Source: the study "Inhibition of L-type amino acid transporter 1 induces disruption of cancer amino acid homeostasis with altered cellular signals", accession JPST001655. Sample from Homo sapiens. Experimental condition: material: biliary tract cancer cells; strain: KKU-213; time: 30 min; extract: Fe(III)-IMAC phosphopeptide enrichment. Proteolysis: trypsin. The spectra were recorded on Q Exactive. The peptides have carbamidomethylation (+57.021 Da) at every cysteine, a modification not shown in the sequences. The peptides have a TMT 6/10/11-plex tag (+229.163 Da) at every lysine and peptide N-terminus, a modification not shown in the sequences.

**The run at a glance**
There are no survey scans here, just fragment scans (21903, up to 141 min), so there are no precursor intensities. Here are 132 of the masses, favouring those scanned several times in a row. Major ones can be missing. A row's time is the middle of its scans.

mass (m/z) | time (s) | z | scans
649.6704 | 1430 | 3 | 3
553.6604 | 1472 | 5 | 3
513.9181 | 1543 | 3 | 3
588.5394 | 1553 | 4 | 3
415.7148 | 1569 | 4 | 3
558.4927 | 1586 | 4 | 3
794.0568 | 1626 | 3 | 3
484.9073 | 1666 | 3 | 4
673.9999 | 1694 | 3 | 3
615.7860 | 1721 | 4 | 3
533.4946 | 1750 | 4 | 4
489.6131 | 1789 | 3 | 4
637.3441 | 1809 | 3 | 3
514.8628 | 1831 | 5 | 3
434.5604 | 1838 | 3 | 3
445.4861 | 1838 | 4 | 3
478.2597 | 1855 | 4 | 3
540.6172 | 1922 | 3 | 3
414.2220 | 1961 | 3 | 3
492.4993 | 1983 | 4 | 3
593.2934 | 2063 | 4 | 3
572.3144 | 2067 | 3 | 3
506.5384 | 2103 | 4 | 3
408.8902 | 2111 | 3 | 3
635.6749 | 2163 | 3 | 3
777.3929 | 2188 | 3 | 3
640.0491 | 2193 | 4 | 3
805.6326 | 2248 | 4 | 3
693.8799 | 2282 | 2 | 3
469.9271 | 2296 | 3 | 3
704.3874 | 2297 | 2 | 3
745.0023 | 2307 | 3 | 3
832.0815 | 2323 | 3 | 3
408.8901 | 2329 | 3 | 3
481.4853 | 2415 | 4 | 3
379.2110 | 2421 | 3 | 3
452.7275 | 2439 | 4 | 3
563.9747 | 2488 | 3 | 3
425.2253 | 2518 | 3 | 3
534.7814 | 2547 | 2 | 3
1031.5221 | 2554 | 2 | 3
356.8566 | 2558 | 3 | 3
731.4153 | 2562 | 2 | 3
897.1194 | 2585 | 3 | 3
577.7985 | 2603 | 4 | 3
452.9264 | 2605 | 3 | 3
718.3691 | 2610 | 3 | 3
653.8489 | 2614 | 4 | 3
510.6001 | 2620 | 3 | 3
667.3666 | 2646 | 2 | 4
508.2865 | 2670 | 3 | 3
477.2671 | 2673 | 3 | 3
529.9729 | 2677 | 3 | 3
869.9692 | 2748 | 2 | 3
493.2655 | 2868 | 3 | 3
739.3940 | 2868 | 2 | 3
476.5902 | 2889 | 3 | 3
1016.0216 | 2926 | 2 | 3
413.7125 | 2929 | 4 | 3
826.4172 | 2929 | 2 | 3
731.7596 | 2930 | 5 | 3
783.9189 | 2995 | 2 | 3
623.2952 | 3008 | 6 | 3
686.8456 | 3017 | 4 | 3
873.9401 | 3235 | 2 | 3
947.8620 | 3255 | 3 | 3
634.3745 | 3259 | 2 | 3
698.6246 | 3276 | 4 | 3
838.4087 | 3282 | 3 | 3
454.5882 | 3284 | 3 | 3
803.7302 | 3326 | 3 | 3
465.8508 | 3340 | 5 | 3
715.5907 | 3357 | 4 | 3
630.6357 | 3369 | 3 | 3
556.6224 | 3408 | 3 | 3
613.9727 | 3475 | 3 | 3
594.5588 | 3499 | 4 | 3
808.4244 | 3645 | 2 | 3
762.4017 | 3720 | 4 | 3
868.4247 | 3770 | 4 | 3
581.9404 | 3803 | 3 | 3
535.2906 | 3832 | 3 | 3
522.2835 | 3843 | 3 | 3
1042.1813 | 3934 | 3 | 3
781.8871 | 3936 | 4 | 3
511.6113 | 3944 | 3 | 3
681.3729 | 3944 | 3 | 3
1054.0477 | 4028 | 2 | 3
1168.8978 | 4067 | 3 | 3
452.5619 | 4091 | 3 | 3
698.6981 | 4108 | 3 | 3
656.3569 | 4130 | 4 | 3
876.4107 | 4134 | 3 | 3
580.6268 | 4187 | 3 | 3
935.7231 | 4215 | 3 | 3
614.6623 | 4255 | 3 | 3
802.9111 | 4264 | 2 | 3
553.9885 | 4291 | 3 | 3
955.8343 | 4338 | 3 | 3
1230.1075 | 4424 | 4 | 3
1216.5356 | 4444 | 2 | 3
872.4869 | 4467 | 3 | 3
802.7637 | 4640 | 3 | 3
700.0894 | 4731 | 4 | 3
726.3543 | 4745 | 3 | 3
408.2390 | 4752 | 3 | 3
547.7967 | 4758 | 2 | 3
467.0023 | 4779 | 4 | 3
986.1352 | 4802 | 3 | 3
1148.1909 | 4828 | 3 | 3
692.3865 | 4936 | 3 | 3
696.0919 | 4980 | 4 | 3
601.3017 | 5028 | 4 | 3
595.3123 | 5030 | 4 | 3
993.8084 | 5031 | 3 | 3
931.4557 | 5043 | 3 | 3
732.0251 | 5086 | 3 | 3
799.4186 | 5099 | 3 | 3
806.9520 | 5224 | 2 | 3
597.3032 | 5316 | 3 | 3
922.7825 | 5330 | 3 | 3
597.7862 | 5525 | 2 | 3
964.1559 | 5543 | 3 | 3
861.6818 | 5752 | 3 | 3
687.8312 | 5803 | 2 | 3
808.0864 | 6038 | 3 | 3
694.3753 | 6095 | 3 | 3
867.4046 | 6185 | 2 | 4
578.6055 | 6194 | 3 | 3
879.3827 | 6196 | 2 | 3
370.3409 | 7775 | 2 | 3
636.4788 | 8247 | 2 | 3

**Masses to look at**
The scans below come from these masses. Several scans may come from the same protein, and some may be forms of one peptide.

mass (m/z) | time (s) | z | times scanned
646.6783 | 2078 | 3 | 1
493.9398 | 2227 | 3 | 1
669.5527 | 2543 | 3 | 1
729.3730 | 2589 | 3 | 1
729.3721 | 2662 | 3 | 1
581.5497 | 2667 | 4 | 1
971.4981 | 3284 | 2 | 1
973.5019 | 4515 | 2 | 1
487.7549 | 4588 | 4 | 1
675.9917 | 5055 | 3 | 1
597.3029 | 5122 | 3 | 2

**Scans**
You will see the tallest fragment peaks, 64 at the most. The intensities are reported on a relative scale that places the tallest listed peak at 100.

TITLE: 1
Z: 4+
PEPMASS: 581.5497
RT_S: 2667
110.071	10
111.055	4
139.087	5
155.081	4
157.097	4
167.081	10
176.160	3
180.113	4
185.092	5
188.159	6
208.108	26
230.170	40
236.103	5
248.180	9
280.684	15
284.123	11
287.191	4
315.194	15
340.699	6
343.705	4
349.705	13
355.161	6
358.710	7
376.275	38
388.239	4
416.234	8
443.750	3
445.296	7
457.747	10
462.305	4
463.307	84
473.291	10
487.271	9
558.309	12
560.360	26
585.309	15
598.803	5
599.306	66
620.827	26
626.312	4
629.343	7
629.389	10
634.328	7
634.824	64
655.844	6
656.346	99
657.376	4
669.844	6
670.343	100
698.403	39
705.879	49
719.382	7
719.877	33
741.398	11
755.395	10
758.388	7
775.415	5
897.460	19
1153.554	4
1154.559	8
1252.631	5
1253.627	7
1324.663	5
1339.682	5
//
Best match: GEAAAERPGEAAVASS[+79.9663]PSK
Estimated probability: 0.98
Source protein: Myristoylated alanine-rich C-kinase substrate (MARCKS, P29966)
Fragment matches:
155.081,internal PG
157.097,internal PS-CO
167.081,internal PS-H2O
185.092,internal PS
230.170,intact tag
280.684,y3²⁺
284.123,internal PGE
287.191,b1
315.194,y4-H3PO4²⁺
355.161,internal PGEA
358.710,y5-H3PO4²⁺
376.275,y1
388.239,a2
416.234,b2
445.296,y2-H2O
457.747,b7²⁺
463.307,y2
487.271,b3
558.309,b4
560.360,y3
599.306,b10²⁺
626.312,b11-NH3²⁺
629.343,b5
634.824,b11²⁺
670.343,b12²⁺
719.877,b13²⁺
755.395,b14²⁺
758.388,b6
897.460,b7-NH3
1339.682,b12

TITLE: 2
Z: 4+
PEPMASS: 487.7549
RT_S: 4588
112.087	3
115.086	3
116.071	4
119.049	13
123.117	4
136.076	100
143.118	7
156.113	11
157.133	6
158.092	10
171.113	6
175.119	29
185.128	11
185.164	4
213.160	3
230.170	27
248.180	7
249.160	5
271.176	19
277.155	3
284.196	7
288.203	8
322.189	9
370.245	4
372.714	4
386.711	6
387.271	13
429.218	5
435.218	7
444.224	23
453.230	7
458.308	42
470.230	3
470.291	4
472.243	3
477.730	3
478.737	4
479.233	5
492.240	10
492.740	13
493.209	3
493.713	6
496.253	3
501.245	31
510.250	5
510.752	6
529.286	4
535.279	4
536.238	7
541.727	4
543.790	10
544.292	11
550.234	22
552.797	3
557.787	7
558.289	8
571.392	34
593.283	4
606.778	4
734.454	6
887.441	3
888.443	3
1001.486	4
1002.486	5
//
Best match: RTSS[+79.9663]EDNLYLAVLR isolated at M+2
Estimated probability: 0.55
Other contenders: RTS[+79.9663]SEDNLYLAVLR isolated at M+2 [0.35]; RT[+79.9663]SSEDNLYLAVLR isolated at M+2 [0.10]
The fragments leave the site open.
Source protein: Isoform 4 of Plectin (PLEC, Q15149-4)
Fragment matches for the leading candidate:
112.087,imm. R-NH3
136.076,imm. Y
143.118,internal AV-CO
157.133,internal LA-CO
158.092,y1-NH3
171.113,internal AV
175.119,y1
185.128,internal LA
185.164,internal VL-CO
213.160,internal VL
230.170,intact tag
249.160,internal LY-CO
271.176,y2-NH3
277.155,internal LY
284.196,internal LAV
288.203,y2
322.189,b4-H3PO4²⁺
370.245,y3-NH3
386.711,b5-H3PO4²⁺
387.271,y3
444.224,b6-H3PO4²⁺
458.308,y4
470.291,b2-NH3
493.209,b6²⁺
493.713,b6²⁺ 13C
501.245,b7-H3PO4²⁺
550.234,b7²⁺
557.787,b8-H3PO4²⁺
558.289,b8-H3PO4²⁺ 13C
571.392,y5
606.778,b8²⁺
734.454,y6
887.441,b6-H3PO4
888.443,b6-H3PO4 13C
1001.486,b7-H3PO4
1002.486,b7-H3PO4 13C

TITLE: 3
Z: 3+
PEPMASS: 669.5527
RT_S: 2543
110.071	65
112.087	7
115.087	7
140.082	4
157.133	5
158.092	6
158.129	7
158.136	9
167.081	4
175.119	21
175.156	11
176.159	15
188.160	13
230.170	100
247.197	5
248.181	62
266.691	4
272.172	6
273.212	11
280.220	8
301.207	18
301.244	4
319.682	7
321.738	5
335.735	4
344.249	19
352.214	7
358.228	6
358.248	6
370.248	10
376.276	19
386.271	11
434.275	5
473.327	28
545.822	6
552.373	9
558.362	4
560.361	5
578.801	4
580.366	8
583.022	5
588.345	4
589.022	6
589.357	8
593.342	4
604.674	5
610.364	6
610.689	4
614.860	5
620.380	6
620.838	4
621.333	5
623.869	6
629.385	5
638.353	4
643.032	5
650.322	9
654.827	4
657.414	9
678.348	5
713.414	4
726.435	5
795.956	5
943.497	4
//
Best match: not identified

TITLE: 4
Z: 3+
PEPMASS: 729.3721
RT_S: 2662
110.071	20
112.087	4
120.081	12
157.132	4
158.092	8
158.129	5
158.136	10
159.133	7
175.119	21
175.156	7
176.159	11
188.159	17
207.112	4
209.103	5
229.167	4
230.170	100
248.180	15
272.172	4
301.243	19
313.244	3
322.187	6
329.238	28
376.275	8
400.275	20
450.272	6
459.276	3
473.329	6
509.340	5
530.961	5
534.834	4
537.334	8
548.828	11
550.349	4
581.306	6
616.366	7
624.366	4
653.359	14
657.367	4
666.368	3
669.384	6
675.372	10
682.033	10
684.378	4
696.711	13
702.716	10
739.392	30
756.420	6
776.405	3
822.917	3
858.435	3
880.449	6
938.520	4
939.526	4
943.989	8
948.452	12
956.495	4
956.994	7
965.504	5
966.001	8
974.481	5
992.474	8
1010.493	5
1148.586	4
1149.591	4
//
Best match: VAHSDKPGSTS[+79.9663]TASFR
Estimated probability: 0.60
Other contenders: VAHSDKPGST[+79.9663]STASFR [0.25]; VAHSDKPGS[+79.9663]TSTASFR [0.10]
The fragments leave the site open.
Source protein: Vesicle-associated membrane protein-associated protein A (VAPA, Q9P0L0)
Fragment matches for the leading candidate:
110.071,imm. H
112.087,imm. R-NH3
120.081,imm. F
158.092,y1-NH3
175.119,y1
230.170,intact tag
301.243,a1
322.187,y2
329.238,b1
400.275,b2
509.340,a3
537.334,b3
548.828,b6²⁺
581.306,y5
624.366,b4
669.384,b9²⁺
675.372,y11-H3PO4²⁺
696.711,parent-H3PO4³⁺
739.392,b5
776.405,y13-H3PO4²⁺
880.449,b13-H2O²⁺
992.474,y10-H3PO4

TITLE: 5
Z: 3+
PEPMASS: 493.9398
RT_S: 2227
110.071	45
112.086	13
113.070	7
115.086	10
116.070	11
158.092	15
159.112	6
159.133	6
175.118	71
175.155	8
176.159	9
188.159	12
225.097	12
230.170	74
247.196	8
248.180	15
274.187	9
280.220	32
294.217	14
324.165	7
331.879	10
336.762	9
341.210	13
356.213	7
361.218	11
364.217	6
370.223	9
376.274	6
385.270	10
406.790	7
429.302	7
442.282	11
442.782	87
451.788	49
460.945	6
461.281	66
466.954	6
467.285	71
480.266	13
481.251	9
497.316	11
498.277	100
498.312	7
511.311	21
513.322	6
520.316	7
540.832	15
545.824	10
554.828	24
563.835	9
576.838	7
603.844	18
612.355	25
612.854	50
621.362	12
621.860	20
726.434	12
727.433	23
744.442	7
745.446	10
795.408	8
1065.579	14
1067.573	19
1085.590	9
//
Best match: KLS[+79.9663]DHSVR
Estimated probability: 0.99
Source protein: Alsin (ALS2, Q96Q42)
Fragment matches:
110.071,imm. H
112.086,imm. R-NH3
158.092,y1-NH3
175.118,y1
225.097,internal HS
230.170,intact tag
274.187,y2
294.217,b1²⁺
324.165,internal HSV
361.218,y3
385.270,b3-H3PO4²⁺
442.782,b4-H3PO4²⁺
461.281,parent-H3PO4³⁺
480.266,y4-H2O
481.251,y4-NH3
498.277,y4
511.311,b5-H3PO4²⁺
554.828,b6-H3PO4²⁺
795.408,y7-H3PO4

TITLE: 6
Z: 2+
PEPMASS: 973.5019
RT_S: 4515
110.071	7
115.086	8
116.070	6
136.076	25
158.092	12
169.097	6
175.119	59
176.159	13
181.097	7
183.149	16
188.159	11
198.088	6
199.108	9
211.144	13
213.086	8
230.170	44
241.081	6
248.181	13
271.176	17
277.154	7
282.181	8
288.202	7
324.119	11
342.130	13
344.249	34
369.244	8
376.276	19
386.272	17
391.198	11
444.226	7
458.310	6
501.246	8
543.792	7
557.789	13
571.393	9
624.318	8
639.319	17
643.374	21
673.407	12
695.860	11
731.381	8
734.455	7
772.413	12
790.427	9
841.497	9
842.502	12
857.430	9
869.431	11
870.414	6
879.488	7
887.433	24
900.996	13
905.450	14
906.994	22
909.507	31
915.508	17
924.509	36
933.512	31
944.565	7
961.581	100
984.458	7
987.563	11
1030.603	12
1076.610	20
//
Best match: RTSS[+79.9663]EDNLYLAVLR
Estimated probability: 0.50
Other contenders: RTS[+79.9663]SEDNLYLAVLR [0.30]; RT[+79.9663]SSEDNLYLAVLR [0.20]
The fragments leave the site open.
Source protein: Isoform 4 of Plectin (PLEC, Q15149-4)
Fragment matches for the leading candidate:
136.076,imm. Y
158.092,y1-NH3
175.119,y1
230.170,intact tag
271.176,y2-NH3
277.154,internal LY
288.202,y2
386.272,b1
391.198,internal NLY
458.310,y4
501.246,b7-H3PO4²⁺
557.789,b8-H3PO4²⁺
571.393,y5
639.319,b9-H3PO4²⁺
643.374,b4-H3PO4
695.860,b10-H3PO4²⁺
731.381,b11-H3PO4²⁺
734.455,y6
772.413,b5-H3PO4
887.433,b6-H3PO4
924.509,parent-H3PO4²⁺
944.565,y8-NH3
961.581,y8
1076.610,y9

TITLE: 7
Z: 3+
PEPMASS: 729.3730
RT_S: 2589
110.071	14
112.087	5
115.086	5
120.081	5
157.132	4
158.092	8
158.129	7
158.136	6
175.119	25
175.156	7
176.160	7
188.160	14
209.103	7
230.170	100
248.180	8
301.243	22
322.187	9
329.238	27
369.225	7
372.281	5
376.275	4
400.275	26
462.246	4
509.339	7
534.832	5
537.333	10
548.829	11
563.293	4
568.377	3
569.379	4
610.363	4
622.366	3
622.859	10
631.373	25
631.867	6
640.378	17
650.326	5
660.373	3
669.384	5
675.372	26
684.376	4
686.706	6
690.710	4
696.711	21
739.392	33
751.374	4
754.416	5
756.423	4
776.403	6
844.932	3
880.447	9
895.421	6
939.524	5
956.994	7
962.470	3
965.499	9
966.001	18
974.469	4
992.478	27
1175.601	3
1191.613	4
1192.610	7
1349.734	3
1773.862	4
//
Best match: VAHSDKPGSTSTAS[+79.9663]FR
Estimated probability: 0.80
Other contenders: VAHSDKPGSTS[+79.9663]TASFR [0.10]; VAHSDKPGSTST[+79.9663]ASFR [0.05]
The fragments leave the site open.
Source protein: Vesicle-associated membrane protein-associated protein A (VAPA, Q9P0L0)
Fragment matches for the leading candidate:
110.071,imm. H
112.087,imm. R-NH3
120.081,imm. F
158.092,y1-NH3
175.119,y1
209.103,internal AH
230.170,intact tag
301.243,a1
322.187,y2
329.238,b1
372.281,a2
400.275,b2
462.246,y4-H3PO4
509.339,a3
537.333,b3
548.829,b6²⁺
563.293,y5-H3PO4
650.326,y6-H3PO4
660.373,b9-H2O²⁺
669.384,b9²⁺
675.372,y11-H3PO4²⁺
696.711,parent-H3PO4³⁺
739.392,b5
751.374,y7-H3PO4
754.416,b11-H2O²⁺
776.403,y13-H3PO4²⁺
844.932,y14-H3PO4²⁺
880.447,y15-H3PO4²⁺
895.421,y9-H3PO4
992.478,y10-H3PO4
1349.734,y11-H3PO4

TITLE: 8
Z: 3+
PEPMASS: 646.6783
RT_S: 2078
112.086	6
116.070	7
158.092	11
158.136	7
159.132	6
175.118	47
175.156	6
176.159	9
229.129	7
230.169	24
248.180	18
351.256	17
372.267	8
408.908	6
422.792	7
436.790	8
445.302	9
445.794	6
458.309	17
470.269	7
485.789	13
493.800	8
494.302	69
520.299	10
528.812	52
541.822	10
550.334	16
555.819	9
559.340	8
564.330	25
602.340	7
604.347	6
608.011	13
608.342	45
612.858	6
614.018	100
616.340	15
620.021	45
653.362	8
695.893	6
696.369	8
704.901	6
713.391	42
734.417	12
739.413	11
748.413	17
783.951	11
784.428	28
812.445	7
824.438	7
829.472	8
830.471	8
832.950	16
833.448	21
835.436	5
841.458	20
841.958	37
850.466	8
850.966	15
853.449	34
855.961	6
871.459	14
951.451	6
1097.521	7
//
Best match: KREDS[+79.9663]APPSSVAR
Estimated probability: 0.99
Source protein: GTP-binding protein 4 (GTPBP4, Q9BZE4)
Fragment matches:
112.086,imm. R-NH3
158.092,y1-NH3
175.118,y1
229.129,y2-NH3
230.169,intact tag
372.267,b2²⁺
436.790,b3²⁺
485.789,b4-NH3²⁺
494.302,b4²⁺
528.812,b5-H3PO4²⁺
564.330,b6-H3PO4²⁺
612.858,b7-H3PO4²⁺
614.018,parent-H3PO4³⁺
616.340,y6
696.369,y7-NH3
704.901,b9-H3PO4²⁺
713.391,y7
748.413,b10-H3PO4²⁺
784.428,y8
853.449,y9-H3PO4
1097.521,y11-H3PO4

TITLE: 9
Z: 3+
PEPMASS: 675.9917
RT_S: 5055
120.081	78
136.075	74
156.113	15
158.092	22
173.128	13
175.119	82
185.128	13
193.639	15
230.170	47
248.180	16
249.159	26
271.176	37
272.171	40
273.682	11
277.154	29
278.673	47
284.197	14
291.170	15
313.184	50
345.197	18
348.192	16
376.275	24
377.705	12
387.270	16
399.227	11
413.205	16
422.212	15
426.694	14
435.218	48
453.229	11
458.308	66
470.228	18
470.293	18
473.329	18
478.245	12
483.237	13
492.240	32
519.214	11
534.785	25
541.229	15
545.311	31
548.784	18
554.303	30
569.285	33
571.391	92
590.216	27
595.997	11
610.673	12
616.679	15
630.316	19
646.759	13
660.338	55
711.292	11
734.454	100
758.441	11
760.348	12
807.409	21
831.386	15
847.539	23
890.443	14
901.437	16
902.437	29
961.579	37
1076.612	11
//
Best match: RTS[+79.9663]S[+79.9663]EDNLYLAVLR
Estimated probability: 0.90
Other contenders: RT[+79.9663]SS[+79.9663]EDNLYLAVLR [0.10]
The fragments leave the site open.
Source protein: Isoform 4 of Plectin (PLEC, Q15149-4)
Fragment matches for the leading candidate:
136.075,imm. Y
158.092,y1-NH3
175.119,y1
185.128,internal LA
193.639,b1²⁺
230.170,intact tag
249.159,internal LY-CO
271.176,y2-NH3
277.154,internal LY
278.673,b3-H3PO4²⁺
284.197,internal LAV
348.192,internal YLA
387.270,y3
426.694,b5-H3PO4²⁺
458.308,y4
470.293,b2-NH3
541.229,b7-H3PO4²⁺
571.391,y5
590.216,b7²⁺
646.759,b8²⁺
734.454,y6
847.539,y7
961.579,y8
1076.612,y9

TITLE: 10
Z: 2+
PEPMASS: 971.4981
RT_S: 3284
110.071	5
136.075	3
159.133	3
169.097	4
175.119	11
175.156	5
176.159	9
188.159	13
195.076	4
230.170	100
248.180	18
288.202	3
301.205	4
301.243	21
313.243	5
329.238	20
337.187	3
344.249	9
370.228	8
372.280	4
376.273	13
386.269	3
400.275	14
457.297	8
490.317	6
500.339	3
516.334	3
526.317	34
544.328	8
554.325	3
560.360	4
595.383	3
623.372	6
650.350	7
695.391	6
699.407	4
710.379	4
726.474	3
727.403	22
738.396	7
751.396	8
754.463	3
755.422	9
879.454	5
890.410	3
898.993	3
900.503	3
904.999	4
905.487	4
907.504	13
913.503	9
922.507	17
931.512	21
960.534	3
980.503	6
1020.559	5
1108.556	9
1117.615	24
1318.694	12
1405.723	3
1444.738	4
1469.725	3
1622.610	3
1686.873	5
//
Best match: VAGS[+79.9663]PLGATQTCNK
Estimated probability: 0.99
Source protein: Protein BANP (BANP, Q8N9N5)
Fragment matches:
230.170,intact tag
301.243,a1
329.238,b1
372.280,a2
376.273,y1
400.275,b2
457.297,b3
490.317,y2
526.317,b4-H3PO4
623.372,b5-H3PO4
650.350,y3
751.396,y4
879.454,y5
922.507,parent-H3PO4²⁺
980.503,y6
1108.556,y8
1318.694,y10
1444.738,y12-H3PO4

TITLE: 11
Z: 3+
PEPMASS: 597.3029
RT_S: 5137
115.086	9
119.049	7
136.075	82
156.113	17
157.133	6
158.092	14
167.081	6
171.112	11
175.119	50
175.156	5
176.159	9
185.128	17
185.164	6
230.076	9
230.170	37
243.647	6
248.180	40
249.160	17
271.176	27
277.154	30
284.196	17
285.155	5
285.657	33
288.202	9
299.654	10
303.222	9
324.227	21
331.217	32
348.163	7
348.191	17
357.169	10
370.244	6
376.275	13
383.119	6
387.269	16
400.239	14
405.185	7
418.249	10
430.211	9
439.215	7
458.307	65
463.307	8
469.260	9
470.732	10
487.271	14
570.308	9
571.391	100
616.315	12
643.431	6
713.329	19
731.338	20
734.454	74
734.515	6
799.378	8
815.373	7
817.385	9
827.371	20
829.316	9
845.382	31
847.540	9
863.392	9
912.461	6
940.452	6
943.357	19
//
Relative to scan 9, this peptide measures about 236.07 Da lighter. Recurring here: that scan's y1, y3, y4, y5, y6 and y7.
Best match: TSS[+79.9663]EDNLYLAVLR
Estimated probability: 0.90
Other contenders: TS[+79.9663]SEDNLYLAVLR [0.10]
The fragments leave the site open.
Source protein: Isoform 4 of Plectin (PLEC, Q15149-4)
Fragment matches for the leading candidate:
136.075,imm. Y
157.133,internal LA-CO
158.092,y1-NH3
171.112,internal AV
175.119,y1
185.128,internal LA
230.076,internal DN
230.170,intact tag
249.160,internal LY-CO
271.176,y2-NH3
277.154,internal LY
284.196,internal LAV
288.202,y2
303.222,a1
331.217,b1
348.191,internal YLA
370.244,y3-NH3
387.269,y3
400.239,b2-H2O
418.249,b2
458.307,y4
487.271,b3-H3PO4
571.391,y5
616.315,b4-H3PO4
731.338,b5-H3PO4
734.454,y6
829.316,b5
845.382,b6-H3PO4
847.540,y7
943.357,b6

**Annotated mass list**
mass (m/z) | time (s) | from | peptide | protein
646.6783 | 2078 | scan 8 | KREDS[+79.9663]APPSSVAR | GTPBP4
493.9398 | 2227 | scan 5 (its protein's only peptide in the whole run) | KLS[+79.9663]DHSVR | ALS2 (rests on one peptide)
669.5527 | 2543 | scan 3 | not assigned | -
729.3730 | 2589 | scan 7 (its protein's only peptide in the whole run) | VAHSDKPGSTSTAS[+79.9663]FR (site uncertain) | VAPA (rests on one peptide)
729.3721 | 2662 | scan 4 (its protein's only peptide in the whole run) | VAHSDKPGSTS[+79.9663]TASFR (site uncertain) | VAPA (rests on one peptide)
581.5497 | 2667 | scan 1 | GEAAAERPGEAAVASS[+79.9663]PSK | MARCKS
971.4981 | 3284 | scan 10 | VAGS[+79.9663]PLGATQTCNK | BANP
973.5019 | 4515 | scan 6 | RTSS[+79.9663]EDNLYLAVLR (site uncertain) | PLEC
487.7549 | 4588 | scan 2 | RTSS[+79.9663]EDNLYLAVLR isolated at M+2 (site uncertain) | PLEC
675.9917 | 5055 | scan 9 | RTS[+79.9663]S[+79.9663]EDNLYLAVLR (site uncertain) | PLEC
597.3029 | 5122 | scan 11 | TSS[+79.9663]EDNLYLAVLR (site uncertain) | PLEC

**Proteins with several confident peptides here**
- Scans 2, 6, 9 and 11: 2 peptides of Isoform 4 of Plectin (PLEC, Q15149-4). These scans cover residues 18-31 of its 4547 residues.